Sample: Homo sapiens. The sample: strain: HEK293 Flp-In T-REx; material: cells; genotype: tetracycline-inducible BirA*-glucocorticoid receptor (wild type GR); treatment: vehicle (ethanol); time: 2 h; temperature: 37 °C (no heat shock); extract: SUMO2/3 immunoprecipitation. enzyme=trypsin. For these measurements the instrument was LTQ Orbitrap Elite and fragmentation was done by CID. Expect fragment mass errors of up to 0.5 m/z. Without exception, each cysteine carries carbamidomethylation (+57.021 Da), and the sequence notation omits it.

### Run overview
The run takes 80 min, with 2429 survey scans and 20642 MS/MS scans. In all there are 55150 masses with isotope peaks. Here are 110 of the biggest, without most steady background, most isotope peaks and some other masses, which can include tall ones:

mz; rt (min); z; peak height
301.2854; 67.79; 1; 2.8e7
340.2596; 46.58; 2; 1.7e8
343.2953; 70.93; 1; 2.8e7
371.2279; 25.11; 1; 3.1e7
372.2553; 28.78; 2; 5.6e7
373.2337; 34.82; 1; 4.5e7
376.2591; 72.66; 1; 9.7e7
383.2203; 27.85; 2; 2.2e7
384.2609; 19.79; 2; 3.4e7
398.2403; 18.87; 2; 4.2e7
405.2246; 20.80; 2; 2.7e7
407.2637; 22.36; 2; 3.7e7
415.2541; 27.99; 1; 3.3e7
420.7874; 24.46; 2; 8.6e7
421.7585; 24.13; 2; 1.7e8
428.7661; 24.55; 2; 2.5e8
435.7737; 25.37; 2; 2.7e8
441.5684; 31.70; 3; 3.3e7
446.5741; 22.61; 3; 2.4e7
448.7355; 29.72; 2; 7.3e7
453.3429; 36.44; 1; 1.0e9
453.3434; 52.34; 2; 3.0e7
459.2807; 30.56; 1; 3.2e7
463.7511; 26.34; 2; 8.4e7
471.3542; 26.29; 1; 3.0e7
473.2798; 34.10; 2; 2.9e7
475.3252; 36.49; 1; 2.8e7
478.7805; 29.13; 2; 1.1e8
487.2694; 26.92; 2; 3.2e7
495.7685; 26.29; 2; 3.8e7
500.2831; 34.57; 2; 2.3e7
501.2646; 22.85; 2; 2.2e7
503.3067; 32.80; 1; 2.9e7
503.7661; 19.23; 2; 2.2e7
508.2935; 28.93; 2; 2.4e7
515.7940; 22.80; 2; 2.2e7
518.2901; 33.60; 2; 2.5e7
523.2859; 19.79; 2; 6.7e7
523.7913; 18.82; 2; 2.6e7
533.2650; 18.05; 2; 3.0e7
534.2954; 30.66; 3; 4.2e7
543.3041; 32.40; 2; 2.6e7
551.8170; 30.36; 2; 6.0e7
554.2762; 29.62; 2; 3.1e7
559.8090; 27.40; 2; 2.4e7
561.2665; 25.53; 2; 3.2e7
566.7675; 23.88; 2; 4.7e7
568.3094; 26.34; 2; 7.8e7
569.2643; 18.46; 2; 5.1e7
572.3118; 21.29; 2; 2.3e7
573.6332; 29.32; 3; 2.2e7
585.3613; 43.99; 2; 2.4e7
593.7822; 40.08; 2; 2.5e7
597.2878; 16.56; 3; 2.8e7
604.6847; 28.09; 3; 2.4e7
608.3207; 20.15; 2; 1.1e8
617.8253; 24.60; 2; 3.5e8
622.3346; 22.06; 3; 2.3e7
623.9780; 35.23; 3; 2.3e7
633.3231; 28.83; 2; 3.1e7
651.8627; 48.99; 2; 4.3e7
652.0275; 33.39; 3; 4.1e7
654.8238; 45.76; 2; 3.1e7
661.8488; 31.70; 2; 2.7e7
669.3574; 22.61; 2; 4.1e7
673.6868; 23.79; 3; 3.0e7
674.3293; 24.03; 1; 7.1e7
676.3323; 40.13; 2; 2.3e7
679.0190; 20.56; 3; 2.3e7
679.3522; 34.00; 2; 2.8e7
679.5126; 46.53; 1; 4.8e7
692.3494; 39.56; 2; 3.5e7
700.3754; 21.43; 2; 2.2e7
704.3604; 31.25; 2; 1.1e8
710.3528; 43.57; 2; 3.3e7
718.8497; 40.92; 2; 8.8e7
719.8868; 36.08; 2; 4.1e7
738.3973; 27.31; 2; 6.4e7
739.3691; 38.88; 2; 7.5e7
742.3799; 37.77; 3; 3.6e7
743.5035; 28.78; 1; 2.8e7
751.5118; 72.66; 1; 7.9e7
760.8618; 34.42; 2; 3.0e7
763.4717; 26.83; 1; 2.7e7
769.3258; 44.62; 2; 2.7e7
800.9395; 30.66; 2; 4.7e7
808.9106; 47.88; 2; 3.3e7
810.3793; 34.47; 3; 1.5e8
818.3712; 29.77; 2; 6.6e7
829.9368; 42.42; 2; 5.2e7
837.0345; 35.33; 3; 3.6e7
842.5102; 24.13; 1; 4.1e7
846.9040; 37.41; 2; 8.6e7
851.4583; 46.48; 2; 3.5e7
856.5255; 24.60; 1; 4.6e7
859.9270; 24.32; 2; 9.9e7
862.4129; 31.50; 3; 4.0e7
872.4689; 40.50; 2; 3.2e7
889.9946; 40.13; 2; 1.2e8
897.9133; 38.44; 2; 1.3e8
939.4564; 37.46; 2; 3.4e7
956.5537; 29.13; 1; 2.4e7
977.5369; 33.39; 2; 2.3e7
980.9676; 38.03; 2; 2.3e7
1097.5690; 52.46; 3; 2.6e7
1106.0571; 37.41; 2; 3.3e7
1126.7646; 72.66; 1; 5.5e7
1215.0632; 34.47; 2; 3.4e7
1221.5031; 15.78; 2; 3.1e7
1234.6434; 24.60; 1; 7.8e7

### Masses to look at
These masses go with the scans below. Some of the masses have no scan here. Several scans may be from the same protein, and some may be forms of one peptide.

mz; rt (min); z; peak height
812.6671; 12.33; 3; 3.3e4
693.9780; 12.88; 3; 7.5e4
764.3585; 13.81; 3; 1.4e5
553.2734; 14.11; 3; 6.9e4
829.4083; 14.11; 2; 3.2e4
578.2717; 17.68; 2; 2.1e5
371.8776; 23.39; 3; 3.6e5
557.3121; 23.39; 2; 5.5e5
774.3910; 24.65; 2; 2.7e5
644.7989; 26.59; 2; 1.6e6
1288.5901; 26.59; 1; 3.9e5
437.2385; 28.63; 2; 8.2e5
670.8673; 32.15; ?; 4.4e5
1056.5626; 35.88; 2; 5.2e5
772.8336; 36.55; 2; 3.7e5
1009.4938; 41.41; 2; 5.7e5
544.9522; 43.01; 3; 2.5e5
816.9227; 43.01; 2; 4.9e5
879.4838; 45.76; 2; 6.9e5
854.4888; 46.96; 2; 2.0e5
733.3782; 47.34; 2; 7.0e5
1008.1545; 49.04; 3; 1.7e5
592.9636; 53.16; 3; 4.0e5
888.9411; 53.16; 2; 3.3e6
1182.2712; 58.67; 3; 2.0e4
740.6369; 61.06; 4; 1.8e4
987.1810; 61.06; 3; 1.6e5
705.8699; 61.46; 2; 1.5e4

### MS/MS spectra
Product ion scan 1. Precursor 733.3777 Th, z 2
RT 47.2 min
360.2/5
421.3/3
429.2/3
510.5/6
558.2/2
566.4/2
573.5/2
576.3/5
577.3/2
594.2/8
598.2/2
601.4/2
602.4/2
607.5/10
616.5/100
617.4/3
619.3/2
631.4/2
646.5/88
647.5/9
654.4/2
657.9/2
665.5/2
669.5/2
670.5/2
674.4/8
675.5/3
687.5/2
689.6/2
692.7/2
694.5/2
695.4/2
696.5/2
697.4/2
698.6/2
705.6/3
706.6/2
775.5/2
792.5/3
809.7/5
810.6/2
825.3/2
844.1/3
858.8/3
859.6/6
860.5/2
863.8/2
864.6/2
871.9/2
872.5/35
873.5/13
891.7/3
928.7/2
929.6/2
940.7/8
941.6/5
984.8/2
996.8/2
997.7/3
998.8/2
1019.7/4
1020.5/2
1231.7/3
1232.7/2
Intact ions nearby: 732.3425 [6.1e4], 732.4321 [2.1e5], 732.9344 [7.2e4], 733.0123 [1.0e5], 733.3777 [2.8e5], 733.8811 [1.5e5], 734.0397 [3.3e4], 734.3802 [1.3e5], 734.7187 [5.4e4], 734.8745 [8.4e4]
Possible peptides:
* SFPDFPTPGVVFR - near certain
Source protein: Adenine phosphoribosyltransferase (APRT, P07741)
Peaks accounted for:
* 421.3 = y3
* 674.4 = y6
* 775.5 = y7
* 872.5 = y8
* 1019.7 = y9
* 510.5 = y9++
* 1231.7 = y11
* 616.5 = y11++
* 594.2 = b5
* 792.5 = b7
* 607.5 = y11-H2O++
* 429.2 = b4-H2O
* 576.3 = b5-H2O
* 566.4 = a5
* 675.5 = y6 isotope
* 873.5 = y8 isotope
* 1020.5 = y9 isotope
* 1232.7 = y11 isotope

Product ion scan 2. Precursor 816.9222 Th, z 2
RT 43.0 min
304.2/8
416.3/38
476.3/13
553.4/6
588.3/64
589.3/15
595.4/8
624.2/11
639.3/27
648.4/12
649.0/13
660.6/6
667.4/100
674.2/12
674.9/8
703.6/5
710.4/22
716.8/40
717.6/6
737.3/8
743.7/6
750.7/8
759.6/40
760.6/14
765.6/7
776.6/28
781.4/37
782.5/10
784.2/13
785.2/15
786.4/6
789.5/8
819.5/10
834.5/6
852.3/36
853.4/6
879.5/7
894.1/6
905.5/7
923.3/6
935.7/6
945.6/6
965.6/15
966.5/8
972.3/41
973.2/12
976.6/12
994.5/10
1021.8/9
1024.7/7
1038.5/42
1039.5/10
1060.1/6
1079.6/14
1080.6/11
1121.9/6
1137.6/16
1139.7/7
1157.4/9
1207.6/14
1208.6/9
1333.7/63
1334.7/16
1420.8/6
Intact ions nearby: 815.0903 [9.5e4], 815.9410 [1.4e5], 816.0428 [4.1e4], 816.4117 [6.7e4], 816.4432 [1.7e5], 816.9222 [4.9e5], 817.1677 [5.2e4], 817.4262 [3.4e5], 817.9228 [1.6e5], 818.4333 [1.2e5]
Possible peptides:
* TVVPVVWAAAYGDER - near certain
Source protein: Isoform 3 of Zinc finger protein 711 (ZNF711, Q9Y462-3)
Peaks accounted for:
* 304.2 = y2
* 476.3 = y4
* 639.3 = y5
* 710.4 = y6
* 781.4 = y7
* 852.3 = y8
* 1038.5 = y9
* 1137.6 = y10
* 1333.7 = y12
* 667.4 = y12++
* 716.8 = y13++
* 595.4 = b6
* 994.5 = b10
* 834.5 = b8-H2O
* 905.5 = b9-H2O
* 976.6 = b10-H2O
* 1139.7 = b11-H2O
* 782.5 = y7 isotope
* 853.4 = y8 isotope
* 1039.5 = y9 isotope
* 1334.7 = y12 isotope

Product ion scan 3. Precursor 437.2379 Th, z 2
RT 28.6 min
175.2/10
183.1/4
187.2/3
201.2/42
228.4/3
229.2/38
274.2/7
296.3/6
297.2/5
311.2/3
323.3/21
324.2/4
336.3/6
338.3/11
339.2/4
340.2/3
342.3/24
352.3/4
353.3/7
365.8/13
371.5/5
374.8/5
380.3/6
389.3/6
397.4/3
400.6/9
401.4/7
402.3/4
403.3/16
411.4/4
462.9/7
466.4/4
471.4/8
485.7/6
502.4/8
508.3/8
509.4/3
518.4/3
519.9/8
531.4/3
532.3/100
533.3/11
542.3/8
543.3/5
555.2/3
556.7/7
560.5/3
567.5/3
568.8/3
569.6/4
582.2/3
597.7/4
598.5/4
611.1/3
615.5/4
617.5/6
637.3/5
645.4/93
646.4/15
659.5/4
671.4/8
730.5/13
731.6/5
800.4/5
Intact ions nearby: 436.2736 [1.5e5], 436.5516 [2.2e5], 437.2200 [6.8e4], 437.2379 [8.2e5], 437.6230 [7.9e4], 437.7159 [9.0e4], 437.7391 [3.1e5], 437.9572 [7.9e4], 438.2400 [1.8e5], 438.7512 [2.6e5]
Possible peptides:
* DLIEEVR - very likely
Source protein: Cyclic AMP-dependent transcription factor ATF-4 (ATF4, P18848) (or a close relative)
Peaks accounted for:
* 175.2 = y1
* 274.2 = y2
* 403.3 = y3
* 532.3 = y4
* 645.4 = y5
* 323.3 = y5++
* 229.2 = b2
* 342.3 = b3
* 471.4 = b4
* 201.2 = a2
* 533.3 = y4 isotope
* 646.4 = y5 isotope

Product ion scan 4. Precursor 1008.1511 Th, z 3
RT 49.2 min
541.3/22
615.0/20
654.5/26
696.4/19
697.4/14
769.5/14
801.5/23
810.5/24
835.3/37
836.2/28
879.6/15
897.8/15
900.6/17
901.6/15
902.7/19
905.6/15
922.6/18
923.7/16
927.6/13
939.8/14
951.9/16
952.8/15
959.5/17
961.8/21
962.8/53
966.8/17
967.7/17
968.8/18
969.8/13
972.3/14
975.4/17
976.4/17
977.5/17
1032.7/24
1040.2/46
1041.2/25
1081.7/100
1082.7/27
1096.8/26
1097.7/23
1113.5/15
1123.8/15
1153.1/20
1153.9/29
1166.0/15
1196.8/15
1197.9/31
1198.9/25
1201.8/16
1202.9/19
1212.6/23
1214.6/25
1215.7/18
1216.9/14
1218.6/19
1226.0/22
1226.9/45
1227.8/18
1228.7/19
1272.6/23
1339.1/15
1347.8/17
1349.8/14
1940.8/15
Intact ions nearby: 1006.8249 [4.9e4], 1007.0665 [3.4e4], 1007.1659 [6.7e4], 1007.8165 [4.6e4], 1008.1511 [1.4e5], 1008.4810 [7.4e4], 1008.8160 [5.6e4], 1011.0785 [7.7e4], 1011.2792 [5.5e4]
Possible peptides:
* FFPSPAQEGAWESQGSSFPSQDPVLGLR at M+1 - very likely
Source protein: Zinc finger protein 746 (ZNF746, Q6NUN9)
Peaks accounted for:
* 654.5 = y6
* 769.5 = y7
* 1081.7 = y10
* 1228.7 = y11
* 615.0 = y11++
* 902.7 = y17++
* 1272.6 = y24++
* 1032.7 = b10
* 1218.6 = b11
* 1347.8 = b12
* 810.5 = b15++
* 1940.8 = b18
* 879.6 = y8-H2O
* 967.7 = y9-NH3
* 801.5 = b15-H2O++
* 897.8 = y8 or b17++
* 1082.7 = y10 isotope

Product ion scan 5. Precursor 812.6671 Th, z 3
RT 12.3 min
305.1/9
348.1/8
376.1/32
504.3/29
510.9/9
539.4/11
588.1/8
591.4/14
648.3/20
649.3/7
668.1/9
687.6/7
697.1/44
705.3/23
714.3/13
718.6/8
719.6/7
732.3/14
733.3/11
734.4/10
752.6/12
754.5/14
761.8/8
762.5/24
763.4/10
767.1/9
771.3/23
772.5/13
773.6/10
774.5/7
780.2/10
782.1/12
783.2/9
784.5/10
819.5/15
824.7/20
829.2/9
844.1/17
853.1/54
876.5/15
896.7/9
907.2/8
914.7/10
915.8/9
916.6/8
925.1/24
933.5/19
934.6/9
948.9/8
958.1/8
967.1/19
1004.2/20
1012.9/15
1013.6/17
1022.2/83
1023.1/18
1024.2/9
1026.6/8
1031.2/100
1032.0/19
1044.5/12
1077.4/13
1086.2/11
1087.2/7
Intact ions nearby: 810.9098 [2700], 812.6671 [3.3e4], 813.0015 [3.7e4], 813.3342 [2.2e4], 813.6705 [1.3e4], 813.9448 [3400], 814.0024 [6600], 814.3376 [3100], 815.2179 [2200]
Possible peptides:
* SCGAPDGSGPGTGGGGSGSGGGGGGSGGGSAR - near certain
Source protein: Zinc finger protein 746 (ZNF746, Q6NUN9)
Peaks accounted for:
* 504.3 = y6
* 591.4 = y7
* 648.3 = y8
* 705.3 = y9
* 762.5 = y10
* 819.5 = y11
* 876.5 = y12
* 933.5 = y13
* 510.9 = y14++
* 1077.4 = y15
* 697.1 = y20++
* 824.7 = y23++
* 853.1 = y24++
* 896.7 = y25++
* 925.1 = y26++
* 1031.2 = y28++
* 305.1 = b3
* 376.1 = b4
* 588.1 = b6
* 732.3 = b8
* 1044.5 = b12
* 752.6 = b19++
* 967.1 = b26++
* 1022.2 = y28-H2O++
* 714.3 = b8-H2O
* 771.3 = b9-H2O
* 1026.6 = b12-H2O
* 958.1 = b26-H2O++
* 649.3 = y8 isotope
* 763.4 = y10 isotope
* 772.5 = b9-H2O isotope
* 934.6 = y13 isotope

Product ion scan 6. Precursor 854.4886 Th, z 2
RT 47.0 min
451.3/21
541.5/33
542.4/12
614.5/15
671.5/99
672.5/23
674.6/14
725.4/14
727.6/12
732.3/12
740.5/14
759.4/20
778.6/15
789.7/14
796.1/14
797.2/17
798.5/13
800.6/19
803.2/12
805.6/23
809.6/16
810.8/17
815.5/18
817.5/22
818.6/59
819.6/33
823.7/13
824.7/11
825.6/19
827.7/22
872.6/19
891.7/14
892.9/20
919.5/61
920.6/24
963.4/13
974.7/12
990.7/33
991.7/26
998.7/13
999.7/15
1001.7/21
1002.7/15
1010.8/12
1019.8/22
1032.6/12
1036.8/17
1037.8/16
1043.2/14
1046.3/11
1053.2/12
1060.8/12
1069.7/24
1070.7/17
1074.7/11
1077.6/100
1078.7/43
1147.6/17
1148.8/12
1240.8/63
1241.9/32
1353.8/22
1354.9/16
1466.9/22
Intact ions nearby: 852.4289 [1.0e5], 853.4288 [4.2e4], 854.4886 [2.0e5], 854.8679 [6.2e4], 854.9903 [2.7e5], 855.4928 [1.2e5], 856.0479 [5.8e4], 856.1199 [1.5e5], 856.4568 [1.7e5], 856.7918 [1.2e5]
Possible peptides:
* QILLYSATFPLSVQK - near certain
Source protein: Probable ATP-dependent RNA helicase DDX6 (DDX6, P26196)
Peaks accounted for:
* 671.5 = y6
* 818.6 = y7
* 919.5 = y8
* 990.7 = y9
* 1077.6 = y10
* 1240.8 = y11
* 1353.8 = y12
* 1466.9 = y13
* 451.3 = b4-NH3
* 872.6 = b8-H2O
* 672.5 = y6 isotope
* 819.6 = y7 isotope
* 920.6 = y8 isotope
* 991.7 = y9 isotope
* 1078.7 = y10 isotope
* 1241.9 = y11 isotope
* 1354.9 = y12 isotope

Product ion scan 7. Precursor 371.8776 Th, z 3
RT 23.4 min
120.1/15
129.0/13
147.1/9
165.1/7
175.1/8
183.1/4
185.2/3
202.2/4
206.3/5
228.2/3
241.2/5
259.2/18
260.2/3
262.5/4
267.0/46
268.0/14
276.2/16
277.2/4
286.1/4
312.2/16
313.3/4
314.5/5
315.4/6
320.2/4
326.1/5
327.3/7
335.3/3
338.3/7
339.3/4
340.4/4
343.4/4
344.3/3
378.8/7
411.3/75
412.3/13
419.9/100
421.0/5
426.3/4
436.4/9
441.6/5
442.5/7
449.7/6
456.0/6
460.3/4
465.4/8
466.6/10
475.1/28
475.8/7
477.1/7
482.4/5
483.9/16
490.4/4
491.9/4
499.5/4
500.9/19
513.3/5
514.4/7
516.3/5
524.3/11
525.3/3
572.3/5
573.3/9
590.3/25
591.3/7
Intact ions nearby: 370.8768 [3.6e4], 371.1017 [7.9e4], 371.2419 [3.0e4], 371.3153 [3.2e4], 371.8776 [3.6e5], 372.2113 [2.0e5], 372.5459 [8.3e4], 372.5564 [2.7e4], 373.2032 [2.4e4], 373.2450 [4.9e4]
Possible peptides:
* FQSNLIVHR - near certain
Source protein: B-cell lymphoma/leukemia 11B (BCL11B, Q9C0K0)
Peaks accounted for:
* 175.1 = y1
* 312.2 = y2
* 411.3 = y3
* 524.3 = y4
* 419.9 = y7++
* 483.9 = y8++
* 276.2 = b2
* 477.1 = b4
* 590.3 = b5
* 259.2 = b2-NH3
* 573.3 = b5-NH3
* 120.1 = immonium F
* 412.3 = y3 isotope
* 525.3 = y4 isotope
* 591.3 = b5 isotope

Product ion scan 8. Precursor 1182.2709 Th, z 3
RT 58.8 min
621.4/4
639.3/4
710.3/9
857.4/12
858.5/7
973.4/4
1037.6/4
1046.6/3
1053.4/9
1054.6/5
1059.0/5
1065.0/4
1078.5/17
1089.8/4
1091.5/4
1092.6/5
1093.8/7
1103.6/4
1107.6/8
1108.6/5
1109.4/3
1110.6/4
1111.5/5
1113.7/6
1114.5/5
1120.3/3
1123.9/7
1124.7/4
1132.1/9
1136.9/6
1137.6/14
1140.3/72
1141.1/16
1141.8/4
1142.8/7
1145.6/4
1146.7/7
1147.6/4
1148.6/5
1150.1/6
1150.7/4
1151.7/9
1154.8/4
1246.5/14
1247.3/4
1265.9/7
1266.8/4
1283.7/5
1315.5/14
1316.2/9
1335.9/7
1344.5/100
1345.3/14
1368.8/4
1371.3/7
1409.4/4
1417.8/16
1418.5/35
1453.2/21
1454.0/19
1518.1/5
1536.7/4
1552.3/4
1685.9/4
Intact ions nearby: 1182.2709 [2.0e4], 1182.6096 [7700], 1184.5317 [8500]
Possible peptides: none found

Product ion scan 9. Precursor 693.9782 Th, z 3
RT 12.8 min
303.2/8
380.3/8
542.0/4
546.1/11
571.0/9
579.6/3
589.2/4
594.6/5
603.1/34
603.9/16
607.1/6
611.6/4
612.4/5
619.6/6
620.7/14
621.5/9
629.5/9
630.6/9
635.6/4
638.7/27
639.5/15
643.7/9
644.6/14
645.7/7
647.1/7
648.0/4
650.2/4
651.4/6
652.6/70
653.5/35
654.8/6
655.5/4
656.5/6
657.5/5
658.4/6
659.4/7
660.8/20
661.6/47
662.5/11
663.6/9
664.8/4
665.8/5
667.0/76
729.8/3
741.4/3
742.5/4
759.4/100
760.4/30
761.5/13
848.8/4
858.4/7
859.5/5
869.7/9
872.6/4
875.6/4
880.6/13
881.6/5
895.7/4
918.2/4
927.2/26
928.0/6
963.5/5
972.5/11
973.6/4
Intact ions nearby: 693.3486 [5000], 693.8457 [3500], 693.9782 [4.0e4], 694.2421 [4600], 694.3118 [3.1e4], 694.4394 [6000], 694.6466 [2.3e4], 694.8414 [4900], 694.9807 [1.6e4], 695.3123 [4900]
Possible peptides:
* QVDSEHM(ox)HQNVPTEEQR - near certain
Source protein: Transcriptional regulator ATRX (ATRX, P46100)
Peaks accounted for:
* 303.2 = y2
* 759.4 = y6
* 380.3 = y6++
* 858.4 = y7
* 972.5 = y8
* 619.6 = y10++
* 869.7 = y14++
* 927.2 = y15++
* 661.6 = b11++
* 741.4 = y6-H2O
* 880.6 = b15-H2O++
* 973.6 = y8 isotope

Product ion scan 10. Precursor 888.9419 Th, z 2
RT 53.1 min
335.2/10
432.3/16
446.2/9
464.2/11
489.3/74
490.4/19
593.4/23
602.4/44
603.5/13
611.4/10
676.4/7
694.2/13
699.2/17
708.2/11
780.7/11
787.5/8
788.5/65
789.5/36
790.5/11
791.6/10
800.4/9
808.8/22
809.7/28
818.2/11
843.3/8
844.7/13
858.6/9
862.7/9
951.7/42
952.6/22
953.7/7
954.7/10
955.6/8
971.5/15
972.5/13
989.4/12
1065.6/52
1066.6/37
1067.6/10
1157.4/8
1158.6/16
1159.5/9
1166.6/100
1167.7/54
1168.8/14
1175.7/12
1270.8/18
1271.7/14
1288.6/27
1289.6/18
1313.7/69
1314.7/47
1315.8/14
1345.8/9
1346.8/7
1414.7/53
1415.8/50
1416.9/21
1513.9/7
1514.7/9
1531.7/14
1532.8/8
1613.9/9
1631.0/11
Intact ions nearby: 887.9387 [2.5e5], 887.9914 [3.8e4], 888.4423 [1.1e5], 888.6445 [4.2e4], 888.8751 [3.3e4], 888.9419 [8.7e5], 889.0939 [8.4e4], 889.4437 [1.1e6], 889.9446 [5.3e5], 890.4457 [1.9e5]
Possible peptides:
* AAGYTFTNYWIGWVK - near certain
Peaks accounted for:
* 432.3 = y3
* 489.3 = y4
* 602.4 = y5
* 788.5 = y6
* 951.7 = y7
* 1065.6 = y8
* 1166.6 = y9
* 1313.7 = y10
* 1414.7 = y11
* 818.2 = y13++
* 464.2 = b5
* 611.4 = b6
* 989.4 = b9
* 1175.7 = b10
* 1288.6 = b11
* 1531.7 = b13
* 446.2 = b5-H2O
* 593.4 = b6-H2O
* 971.5 = b9-H2O
* 1158.6 = b10-NH3
* 1513.9 = b13-H2O
* 1514.7 = b13-NH3
* 1613.9 = b14-NH3
* 335.2 = a4
* 490.4 = y4 isotope
* 603.5 = y5 isotope
* 789.5 = y6 isotope
* 952.6 = y7 isotope
* 1066.6 = y8 isotope
* 1159.5 = b10-NH3 isotope
* 1167.7 = y9 isotope
* 1289.6 = b11 isotope
* 1314.7 = y10 isotope
* 1415.8 = y11 isotope
* 1532.8 = b13 isotope

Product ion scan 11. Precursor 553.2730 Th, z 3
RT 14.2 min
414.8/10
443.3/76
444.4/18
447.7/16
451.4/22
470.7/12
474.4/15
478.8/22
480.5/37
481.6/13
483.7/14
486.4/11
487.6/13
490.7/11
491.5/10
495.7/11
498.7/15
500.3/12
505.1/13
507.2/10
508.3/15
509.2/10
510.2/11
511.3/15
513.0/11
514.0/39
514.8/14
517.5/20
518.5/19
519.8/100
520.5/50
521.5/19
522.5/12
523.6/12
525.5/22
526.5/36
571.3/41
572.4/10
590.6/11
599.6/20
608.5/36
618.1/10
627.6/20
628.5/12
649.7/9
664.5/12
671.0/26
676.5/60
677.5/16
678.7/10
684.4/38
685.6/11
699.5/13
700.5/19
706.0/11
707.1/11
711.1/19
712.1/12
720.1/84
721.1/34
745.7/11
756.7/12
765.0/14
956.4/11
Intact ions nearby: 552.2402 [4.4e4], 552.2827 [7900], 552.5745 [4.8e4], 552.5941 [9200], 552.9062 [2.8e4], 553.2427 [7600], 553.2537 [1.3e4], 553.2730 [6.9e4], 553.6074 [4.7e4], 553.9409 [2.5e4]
Possible peptides:
* EKDSEEQQLQPQAK - near certain
Source protein: BCL-6 corepressor-like protein 1 (BCORL1, Q5H9F3)
Peaks accounted for:
* 443.3 = y4
* 571.3 = y5
* 684.4 = y6
* 470.7 = y8++
* 765.0 = y13++
* 487.6 = b8++
* 608.5 = b10++
* 444.4 = y4 isotope
* 572.4 = y5 isotope
* 685.6 = y6 isotope

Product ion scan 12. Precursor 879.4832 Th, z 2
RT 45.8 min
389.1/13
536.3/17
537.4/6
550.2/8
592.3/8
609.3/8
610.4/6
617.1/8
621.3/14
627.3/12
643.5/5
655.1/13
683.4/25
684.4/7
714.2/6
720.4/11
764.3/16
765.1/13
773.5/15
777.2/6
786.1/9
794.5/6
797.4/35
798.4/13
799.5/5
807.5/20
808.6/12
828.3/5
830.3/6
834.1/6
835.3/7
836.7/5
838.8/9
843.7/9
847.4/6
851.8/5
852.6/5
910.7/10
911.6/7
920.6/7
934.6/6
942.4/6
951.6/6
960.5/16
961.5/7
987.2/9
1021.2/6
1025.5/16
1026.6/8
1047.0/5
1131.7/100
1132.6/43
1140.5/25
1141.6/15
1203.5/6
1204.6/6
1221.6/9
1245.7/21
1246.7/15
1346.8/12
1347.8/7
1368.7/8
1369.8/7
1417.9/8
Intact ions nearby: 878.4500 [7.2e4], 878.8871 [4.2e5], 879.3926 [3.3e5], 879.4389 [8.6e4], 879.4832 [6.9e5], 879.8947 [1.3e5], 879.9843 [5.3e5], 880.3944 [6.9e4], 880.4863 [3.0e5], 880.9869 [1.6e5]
Possible peptides:
* VLQATNPNLSVADFLR - near certain
Source protein: Zinc finger CCHC domain-containing protein 12 (ZCCHC12, Q6PEW1)
Peaks accounted for:
* 550.2 = y4
* 621.3 = y5
* 720.4 = y6
* 807.5 = y7
* 920.6 = y8
* 1131.7 = y10
* 1245.7 = y11
* 1346.8 = y12
* 1417.9 = y13
* 773.5 = y14++
* 627.3 = b6
* 951.6 = b9
* 609.3 = b6-H2O
* 934.6 = b9-NH3
* 808.6 = y7 isotope
* 1132.6 = y10 isotope
* 1246.7 = y11 isotope
* 1347.8 = y12 isotope

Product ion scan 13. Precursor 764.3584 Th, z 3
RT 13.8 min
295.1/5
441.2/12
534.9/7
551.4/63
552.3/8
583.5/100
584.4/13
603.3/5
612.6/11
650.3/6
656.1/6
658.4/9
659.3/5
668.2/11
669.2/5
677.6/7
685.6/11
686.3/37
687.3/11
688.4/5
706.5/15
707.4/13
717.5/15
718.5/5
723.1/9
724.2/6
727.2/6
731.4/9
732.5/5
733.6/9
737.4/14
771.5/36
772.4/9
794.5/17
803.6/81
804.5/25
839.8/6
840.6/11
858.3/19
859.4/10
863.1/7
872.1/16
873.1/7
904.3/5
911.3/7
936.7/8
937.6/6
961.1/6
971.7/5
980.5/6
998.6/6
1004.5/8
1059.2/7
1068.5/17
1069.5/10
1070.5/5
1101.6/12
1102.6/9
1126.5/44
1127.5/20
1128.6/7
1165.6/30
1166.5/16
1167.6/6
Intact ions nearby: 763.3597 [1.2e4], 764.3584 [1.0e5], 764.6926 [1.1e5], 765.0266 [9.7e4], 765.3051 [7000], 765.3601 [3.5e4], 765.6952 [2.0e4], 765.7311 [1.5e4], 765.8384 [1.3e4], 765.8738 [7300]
Possible peptides:
* SSSSAEHPGASKPPISSSSM(ox)TSR - near certain
Source protein: Microphthalmia-associated transcription factor (MITF, O75030)
Peaks accounted for:
* 771.5 = y7
* 858.3 = y8
* 1068.5 = y10
* 534.9 = y10++
* 1165.6 = y11
* 583.5 = y11++
* 803.6 = y16++
* 872.1 = y17++
* 936.7 = y18++
* 686.3 = b7
* 911.3 = b10
* 998.6 = b11
* 1126.5 = b12
* 612.6 = b13++
* 441.2 = b14+++
* 794.5 = y16-H2O++
* 668.2 = b7-H2O
* 603.3 = b13-H2O++
* 706.5 = y21+++ or b22+++
* 717.5 = b15++ or y14-H2O++
* 669.2 = b7-H2O isotope
* 687.3 = b7 isotope
* 772.4 = y7 isotope
* 859.4 = y8 isotope
* 1069.5 = y10 isotope
* 1127.5 = b12 isotope
* 1166.5 = y11 isotope

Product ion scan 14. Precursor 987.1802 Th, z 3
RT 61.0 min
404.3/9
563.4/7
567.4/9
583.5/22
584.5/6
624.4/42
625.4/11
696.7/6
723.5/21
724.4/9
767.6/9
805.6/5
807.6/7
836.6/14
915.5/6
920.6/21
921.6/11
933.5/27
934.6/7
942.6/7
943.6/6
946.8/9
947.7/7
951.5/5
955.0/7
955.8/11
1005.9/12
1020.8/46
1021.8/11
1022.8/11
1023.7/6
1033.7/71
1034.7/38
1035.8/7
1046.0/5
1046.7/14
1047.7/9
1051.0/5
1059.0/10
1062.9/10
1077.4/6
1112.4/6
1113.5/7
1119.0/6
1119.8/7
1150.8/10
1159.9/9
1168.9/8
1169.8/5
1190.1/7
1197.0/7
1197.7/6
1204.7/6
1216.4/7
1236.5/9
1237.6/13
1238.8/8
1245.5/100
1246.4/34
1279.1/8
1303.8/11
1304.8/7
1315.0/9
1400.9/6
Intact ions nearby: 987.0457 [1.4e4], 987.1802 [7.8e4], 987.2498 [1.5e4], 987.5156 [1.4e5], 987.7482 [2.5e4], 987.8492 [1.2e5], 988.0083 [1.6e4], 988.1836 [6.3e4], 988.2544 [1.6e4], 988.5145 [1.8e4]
Possible peptides:
* DLELPPAALIPSENVYSQWLVGYAASR - near certain
Source protein: B-cell lymphoma/leukemia 11B (BCL11B, Q9C0K0)
Peaks accounted for:
* 404.3 = y4
* 567.4 = y5
* 624.4 = y6
* 723.5 = y7
* 836.6 = y8
* 1022.8 = y9
* 1150.8 = y10
* 1237.6 = y11
* 1400.9 = y12
* 915.5 = y16++
* 1020.8 = y18++
* 1077.4 = y19++
* 1245.5 = y23++
* 920.6 = b9
* 1033.7 = b10
* 1062.9 = b19++
* 1168.9 = b21++
* 1279.1 = b23++
* 1159.9 = b21-H2O++
* 625.4 = y6 isotope
* 724.4 = y7 isotope
* 921.6 = b9 isotope
* 1023.7 = y9 isotope
* 1034.7 = b10 isotope

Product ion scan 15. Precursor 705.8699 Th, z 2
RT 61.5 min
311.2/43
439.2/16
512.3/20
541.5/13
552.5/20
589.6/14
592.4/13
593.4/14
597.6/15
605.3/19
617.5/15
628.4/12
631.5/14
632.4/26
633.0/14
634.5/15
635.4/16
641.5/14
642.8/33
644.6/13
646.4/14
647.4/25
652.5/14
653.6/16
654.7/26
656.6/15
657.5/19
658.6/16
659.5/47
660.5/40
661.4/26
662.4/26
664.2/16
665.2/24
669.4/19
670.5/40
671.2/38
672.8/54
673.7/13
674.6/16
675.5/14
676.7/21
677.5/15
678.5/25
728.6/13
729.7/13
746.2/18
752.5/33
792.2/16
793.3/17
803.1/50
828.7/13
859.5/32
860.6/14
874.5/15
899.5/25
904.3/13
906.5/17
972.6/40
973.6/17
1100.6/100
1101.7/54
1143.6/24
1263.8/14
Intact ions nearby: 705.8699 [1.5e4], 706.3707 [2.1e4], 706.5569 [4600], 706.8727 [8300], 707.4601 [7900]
Possible peptides:
* APVPFFSLLQYE - near certain
Source protein: Adenine phosphoribosyltransferase (APRT, P07741)
Peaks accounted for:
* 311.2 = y2
* 439.2 = y3
* 752.5 = y6
* 899.5 = y7
* 1143.6 = y9
* 512.3 = b5
* 659.5 = b6
* 859.5 = b8
* 972.6 = b9
* 1100.6 = b10
* 1263.8 = b11
* 647.4 = y5-H2O
* 641.5 = b6-H2O
* 860.6 = b8 isotope
* 973.6 = b9 isotope
* 1101.7 = b10 isotope

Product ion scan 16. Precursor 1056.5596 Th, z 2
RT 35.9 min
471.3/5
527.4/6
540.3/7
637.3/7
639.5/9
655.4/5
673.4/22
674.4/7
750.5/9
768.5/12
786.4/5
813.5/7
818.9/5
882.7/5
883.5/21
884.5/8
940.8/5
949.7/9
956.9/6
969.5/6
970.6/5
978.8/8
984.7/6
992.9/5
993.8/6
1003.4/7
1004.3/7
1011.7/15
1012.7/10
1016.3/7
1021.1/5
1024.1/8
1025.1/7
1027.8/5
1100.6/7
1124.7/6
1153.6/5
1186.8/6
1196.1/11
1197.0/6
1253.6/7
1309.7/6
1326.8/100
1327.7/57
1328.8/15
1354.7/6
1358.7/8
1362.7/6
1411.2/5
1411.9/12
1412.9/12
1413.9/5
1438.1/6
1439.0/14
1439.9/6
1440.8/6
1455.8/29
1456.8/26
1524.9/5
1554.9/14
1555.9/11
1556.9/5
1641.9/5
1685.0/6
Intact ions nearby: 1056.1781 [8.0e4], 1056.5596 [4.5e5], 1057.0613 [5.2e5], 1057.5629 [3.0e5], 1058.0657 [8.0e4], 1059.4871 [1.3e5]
Possible peptides:
* SIEEQLGTEIKPIPSNIDK at M+1 - toss-up
* SIEEQ(deam)LGTEIKPIPSNIDK - long shot
A deamidated peptide is hard to tell from a heavier isotope of the unmodified one.
Source protein: Probable ATP-dependent RNA helicase DDX6 (DDX6, P26196)
Peaks accounted for, taking the likeliest candidate:
* 673.4 = y6
* 786.4 = y7
* 883.5 = y8
* 1011.7 = y9
* 1124.7 = y10
* 1411.9 = y13
* 1524.9 = y14
* 1100.6 = b10
* 1439.0 = b13
* 471.3 = y4-H2O
* 655.4 = y6-H2O
* 969.5 = b9-H2O
* 768.5 = y7-H2O or b14++
* 674.4 = y6 isotope
* 884.5 = y8 isotope
* 1012.7 = y9 isotope
* 1412.9 = y13 isotope
* 1439.9 = b13 isotope

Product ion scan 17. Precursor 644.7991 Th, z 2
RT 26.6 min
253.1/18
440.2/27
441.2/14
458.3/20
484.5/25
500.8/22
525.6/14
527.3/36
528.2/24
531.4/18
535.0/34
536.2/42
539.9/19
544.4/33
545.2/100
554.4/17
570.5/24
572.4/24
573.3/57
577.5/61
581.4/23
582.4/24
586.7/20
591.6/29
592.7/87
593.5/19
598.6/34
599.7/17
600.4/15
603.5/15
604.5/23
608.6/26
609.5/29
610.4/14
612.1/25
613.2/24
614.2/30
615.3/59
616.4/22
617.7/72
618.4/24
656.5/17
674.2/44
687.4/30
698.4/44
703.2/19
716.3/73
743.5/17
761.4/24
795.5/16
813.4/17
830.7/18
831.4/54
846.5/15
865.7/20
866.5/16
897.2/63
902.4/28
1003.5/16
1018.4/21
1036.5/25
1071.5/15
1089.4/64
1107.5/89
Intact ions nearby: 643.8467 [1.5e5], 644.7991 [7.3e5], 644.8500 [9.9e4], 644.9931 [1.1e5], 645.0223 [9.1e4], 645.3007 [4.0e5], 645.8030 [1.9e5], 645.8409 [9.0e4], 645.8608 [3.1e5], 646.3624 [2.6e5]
Possible peptides:
* ATLTADTSSSTAY - near certain
Peaks accounted for:
* 253.1 = y2
* 441.2 = y4
* 528.2 = y5
* 615.3 = y6
* 716.3 = y7
* 831.4 = y8
* 902.4 = y9
* 1003.5 = y10
* 458.3 = b5
* 573.3 = b6
* 674.2 = b7
* 761.4 = b8
* 1036.5 = b11
* 1107.5 = b12
* 440.2 = b5-H2O
* 1018.4 = b11-H2O
* 616.4 = y6 isotope

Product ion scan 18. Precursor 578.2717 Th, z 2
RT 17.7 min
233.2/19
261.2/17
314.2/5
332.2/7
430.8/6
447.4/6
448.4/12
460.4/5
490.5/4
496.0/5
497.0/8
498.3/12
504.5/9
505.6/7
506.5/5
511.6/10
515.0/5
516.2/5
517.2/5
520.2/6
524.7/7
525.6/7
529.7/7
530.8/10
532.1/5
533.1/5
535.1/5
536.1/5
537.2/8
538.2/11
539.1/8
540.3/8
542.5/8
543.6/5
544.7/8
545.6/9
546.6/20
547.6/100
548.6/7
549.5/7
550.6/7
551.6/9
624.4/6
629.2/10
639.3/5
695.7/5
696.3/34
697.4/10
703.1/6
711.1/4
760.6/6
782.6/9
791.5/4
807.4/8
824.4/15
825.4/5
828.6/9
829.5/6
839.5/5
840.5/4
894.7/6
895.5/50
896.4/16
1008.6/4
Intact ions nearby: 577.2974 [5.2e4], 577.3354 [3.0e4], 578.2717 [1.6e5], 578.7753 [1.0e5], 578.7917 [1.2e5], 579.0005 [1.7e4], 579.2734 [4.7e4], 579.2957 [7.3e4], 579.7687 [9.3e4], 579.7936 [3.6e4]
Possible peptides:
* FLAQGTM(ox)EDK - near certain
Source protein: Transcriptional regulator ATRX (ATRX, P46100)
Peaks accounted for:
* 538.2 = y4
* 639.3 = y5
* 696.3 = y6
* 824.4 = y7
* 895.5 = y8
* 448.4 = y8++
* 1008.6 = y9
* 261.2 = b2
* 332.2 = b3
* 460.4 = b4
* 520.2 = y4-H2O
* 807.4 = y7-NH3
* 314.2 = b3-H2O
* 233.2 = a2
* 697.4 = y6 isotope
* 825.4 = y7 isotope
* 896.4 = y8 isotope

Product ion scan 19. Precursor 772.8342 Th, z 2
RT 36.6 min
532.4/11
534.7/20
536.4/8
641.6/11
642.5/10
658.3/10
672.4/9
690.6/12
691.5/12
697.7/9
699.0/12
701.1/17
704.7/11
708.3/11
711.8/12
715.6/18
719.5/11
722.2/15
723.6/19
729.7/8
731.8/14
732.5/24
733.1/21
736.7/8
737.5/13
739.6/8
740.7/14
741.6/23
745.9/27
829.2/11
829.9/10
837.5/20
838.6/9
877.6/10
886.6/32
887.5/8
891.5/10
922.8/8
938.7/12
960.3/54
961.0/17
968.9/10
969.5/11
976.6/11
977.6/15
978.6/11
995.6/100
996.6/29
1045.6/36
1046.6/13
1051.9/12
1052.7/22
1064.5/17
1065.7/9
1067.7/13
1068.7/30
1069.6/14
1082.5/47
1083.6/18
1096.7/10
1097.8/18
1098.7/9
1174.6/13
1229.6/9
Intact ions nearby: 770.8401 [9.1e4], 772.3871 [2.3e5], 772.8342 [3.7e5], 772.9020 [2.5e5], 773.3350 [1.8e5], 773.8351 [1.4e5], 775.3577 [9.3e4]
Possible peptides:
* EDAFSGTDWM(ox)LEK - near certain
Source protein: Cyclic AMP-dependent transcription factor ATF-4 (ATF4, P18848)
Peaks accounted for:
* 536.4 = y4
* 837.5 = y6
* 995.6 = y8
* 1082.5 = y9
* 1229.6 = y10
* 708.3 = b7
* 838.6 = y6 isotope
* 996.6 = y8 isotope
* 1083.6 = y9 isotope

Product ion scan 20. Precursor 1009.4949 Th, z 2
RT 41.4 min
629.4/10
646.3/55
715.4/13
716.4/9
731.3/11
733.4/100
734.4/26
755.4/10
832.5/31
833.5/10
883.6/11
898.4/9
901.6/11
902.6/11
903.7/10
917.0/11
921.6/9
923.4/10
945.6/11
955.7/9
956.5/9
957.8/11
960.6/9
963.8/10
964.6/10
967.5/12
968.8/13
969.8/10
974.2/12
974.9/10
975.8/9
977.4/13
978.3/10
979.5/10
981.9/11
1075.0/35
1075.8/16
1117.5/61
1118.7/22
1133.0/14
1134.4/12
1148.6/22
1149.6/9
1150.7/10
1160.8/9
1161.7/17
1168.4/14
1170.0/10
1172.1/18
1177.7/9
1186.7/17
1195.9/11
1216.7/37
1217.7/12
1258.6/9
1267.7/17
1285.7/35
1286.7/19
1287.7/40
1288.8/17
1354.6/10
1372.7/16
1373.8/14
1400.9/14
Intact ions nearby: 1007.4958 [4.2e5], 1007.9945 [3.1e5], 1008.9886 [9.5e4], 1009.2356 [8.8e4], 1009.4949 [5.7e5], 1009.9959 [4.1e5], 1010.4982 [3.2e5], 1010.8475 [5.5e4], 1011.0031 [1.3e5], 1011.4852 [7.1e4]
Possible peptides:
* AGSSEWLAVDGLVSPSNNSK - very likely
Source protein: Cyclic AMP-dependent transcription factor ATF-4 (ATF4, P18848)
Peaks accounted for:
* 646.3 = y6
* 733.4 = y7
* 832.5 = y8
* 945.6 = y9
* 1117.5 = y11
* 1216.7 = y12
* 1287.7 = y13
* 1400.9 = y14
* 974.2 = y19++
* 731.3 = b7
* 901.6 = b9
* 1186.7 = b12
* 1285.7 = b13
* 1372.7 = b14
* 715.4 = y7-H2O
* 883.6 = b9-H2O
* 1267.7 = b13-H2O
* 734.4 = y7 isotope
* 833.5 = y8 isotope
* 1118.7 = y11 isotope
* 1217.7 = y12 isotope
* 1286.7 = b13 isotope
* 1288.8 = y13 isotope
* 1373.8 = b14 isotope

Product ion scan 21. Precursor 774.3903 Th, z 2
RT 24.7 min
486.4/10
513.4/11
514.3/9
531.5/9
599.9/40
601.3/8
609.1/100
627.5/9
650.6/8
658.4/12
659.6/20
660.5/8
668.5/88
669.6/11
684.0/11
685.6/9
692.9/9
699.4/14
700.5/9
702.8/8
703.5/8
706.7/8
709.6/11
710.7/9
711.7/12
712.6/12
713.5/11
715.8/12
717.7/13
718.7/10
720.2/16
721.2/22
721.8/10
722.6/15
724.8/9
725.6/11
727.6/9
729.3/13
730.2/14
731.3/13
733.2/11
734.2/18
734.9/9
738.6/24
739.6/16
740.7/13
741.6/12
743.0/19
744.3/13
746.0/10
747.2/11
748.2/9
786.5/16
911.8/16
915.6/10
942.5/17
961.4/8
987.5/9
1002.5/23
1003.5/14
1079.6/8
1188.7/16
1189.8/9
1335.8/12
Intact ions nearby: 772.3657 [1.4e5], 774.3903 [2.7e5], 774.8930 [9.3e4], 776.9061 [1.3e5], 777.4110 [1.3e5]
Possible peptides:
* LVFGESESSVTAHGK - near certain
Source protein: Zinc finger CCHC domain-containing protein 12 (ZCCHC12, Q6PEW1) (or a close relative)
Peaks accounted for:
* 513.4 = y5
* 699.4 = y7
* 786.5 = y8
* 915.6 = y9
* 1002.5 = y10
* 1188.7 = y12
* 1335.8 = y13
* 668.5 = y13++
* 1003.5 = y10 isotope
* 1189.8 = y12 isotope

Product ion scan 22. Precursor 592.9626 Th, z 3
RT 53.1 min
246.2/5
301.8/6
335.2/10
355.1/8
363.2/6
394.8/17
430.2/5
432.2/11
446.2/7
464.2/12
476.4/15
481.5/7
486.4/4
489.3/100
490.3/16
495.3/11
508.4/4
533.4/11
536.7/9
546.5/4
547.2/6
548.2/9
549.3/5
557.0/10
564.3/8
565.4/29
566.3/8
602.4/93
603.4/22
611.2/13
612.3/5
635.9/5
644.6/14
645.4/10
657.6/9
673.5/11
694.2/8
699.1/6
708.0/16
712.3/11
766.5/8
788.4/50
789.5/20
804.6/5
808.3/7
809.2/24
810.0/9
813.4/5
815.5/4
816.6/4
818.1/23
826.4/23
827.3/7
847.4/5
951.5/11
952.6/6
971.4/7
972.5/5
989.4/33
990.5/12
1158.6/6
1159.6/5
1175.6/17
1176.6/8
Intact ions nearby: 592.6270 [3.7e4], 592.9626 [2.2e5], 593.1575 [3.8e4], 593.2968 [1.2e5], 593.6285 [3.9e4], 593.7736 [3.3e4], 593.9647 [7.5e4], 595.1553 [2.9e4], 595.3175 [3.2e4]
Same neutral mass as scan 10, in a different charge state and at about the same time. Recurring here: that scan's b9, b10, y3, y4, y5, y6, y7 and y13++.
Possible peptides:
* AAGYTFTNYWIGWVK - near certain
Peaks accounted for:
* 246.2 = y2
* 432.2 = y3
* 489.3 = y4
* 602.4 = y5
* 301.8 = y5++
* 788.4 = y6
* 394.8 = y6++
* 951.5 = y7
* 476.4 = y7++
* 533.4 = y8++
* 657.6 = y10++
* 708.0 = y11++
* 818.1 = y13++
* 363.2 = b4
* 464.2 = b5
* 611.2 = b6
* 712.3 = b7
* 826.4 = b8
* 989.4 = b9
* 495.3 = b9++
* 1175.6 = b10
* 673.5 = b12++
* 766.5 = b13++
* 446.2 = b5-H2O
* 971.4 = b9-H2O
* 1158.6 = b10-NH3
* 635.9 = b11-H2O++
* 490.3 = y4 isotope
* 603.4 = y5 isotope
* 612.3 = b6 isotope
* 827.3 = b8 isotope
* 952.6 = y7 isotope
* 972.5 = b9-H2O isotope
* 990.5 = b9 isotope
* 1159.6 = b10-NH3 isotope
* 1176.6 = b10 isotope

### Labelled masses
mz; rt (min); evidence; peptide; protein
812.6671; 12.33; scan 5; SCGAPDGSGPGTGGGGSGSGGGGGGSGGGSAR; ZNF746
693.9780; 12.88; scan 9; QVDSEHM(ox)HQNVPTEEQR; ATRX
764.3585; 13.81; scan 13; SSSSAEHPGASKPPISSSSM(ox)TSR; MITF
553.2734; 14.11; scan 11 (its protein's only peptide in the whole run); EKDSEEQQLQPQAK; BCORL1 (rests on one peptide)
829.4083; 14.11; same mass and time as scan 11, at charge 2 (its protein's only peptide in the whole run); EKDSEEQQLQPQAK; BCORL1 (rests on one peptide)
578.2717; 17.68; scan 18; FLAQGTM(ox)EDK; ATRX
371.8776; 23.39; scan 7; FQSNLIVHR; BCL11B
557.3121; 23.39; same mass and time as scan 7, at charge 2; FQSNLIVHR; BCL11B
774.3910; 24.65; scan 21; LVFGESESSVTAHGK; ZCCHC12 (or a close relative)
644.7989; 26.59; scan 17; ATLTADTSSSTAY; -
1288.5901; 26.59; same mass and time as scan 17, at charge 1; ATLTADTSSSTAY; -
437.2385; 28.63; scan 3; DLIEEVR; ATF4 (or a close relative)
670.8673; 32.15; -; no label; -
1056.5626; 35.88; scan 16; SIEEQLGTEIKPIPSNIDK at M+1 (uncertain); DDX6
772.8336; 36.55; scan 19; EDAFSGTDWM(ox)LEK; ATF4
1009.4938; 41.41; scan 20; AGSSEWLAVDGLVSPSNNSK; ATF4
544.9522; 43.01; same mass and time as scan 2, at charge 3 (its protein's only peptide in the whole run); TVVPVVWAAAYGDER; ZNF711 (rests on one peptide)
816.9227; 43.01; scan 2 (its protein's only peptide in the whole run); TVVPVVWAAAYGDER; ZNF711 (rests on one peptide)
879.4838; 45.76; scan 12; VLQATNPNLSVADFLR; ZCCHC12
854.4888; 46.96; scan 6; QILLYSATFPLSVQK; DDX6
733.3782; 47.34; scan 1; SFPDFPTPGVVFR; APRT
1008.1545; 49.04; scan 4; FFPSPAQEGAWESQGSSFPSQDPVLGLR at M+1; ZNF746
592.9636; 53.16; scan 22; AAGYTFTNYWIGWVK; -
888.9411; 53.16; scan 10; AAGYTFTNYWIGWVK; -
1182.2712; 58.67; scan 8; no label; -
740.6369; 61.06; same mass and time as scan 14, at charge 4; DLELPPAALIPSENVYSQWLVGYAASR; BCL11B
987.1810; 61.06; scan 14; DLELPPAALIPSENVYSQWLVGYAASR; BCL11B
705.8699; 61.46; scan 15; APVPFFSLLQYE; APRT

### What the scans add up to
- Scans 1 and 15: 2 peptides of Adenine phosphoribosyltransferase (APRT, P07741). These scans cover residues 15-27 and 169-180 of its 180 residues.
- Scans 3, 19 and 20: 3 peptides of Cyclic AMP-dependent transcription factor ATF-4 (ATF4, P18848). These scans cover residues 56-88 and 336-342 of its 351 residues. 1 of the peptides could also come from a close relative.
- Scans 4 and 5: 2 peptides of Zinc finger protein 746 (ZNF746, Q6NUN9). These scans cover residues 319-346 and 474-505 of its 644 residues.
- Scans 6 and 16: 2 peptides of Probable ATP-dependent RNA helicase DDX6 (DDX6, P26196). These scans cover residues 272-286 and 448-466 of its 483 residues.
- Scans 7 and 14: 2 peptides of B-cell lymphoma/leukemia 11B (BCL11B, Q9C0K0). These scans cover residues 438-446 and 693-719 of its 894 residues.
- Scans 9 and 18: 2 peptides of Transcriptional regulator ATRX (ATRX, P46100). These scans cover residues 468-484 and 2165-2174 of its 2492 residues.
- Scans 12 and 21: 2 peptides of Zinc finger CCHC domain-containing protein 12 (ZCCHC12, Q6PEW1). These scans cover residues 100-115 and 119-133 of its 402 residues. 1 of the peptides could also come from a close relative.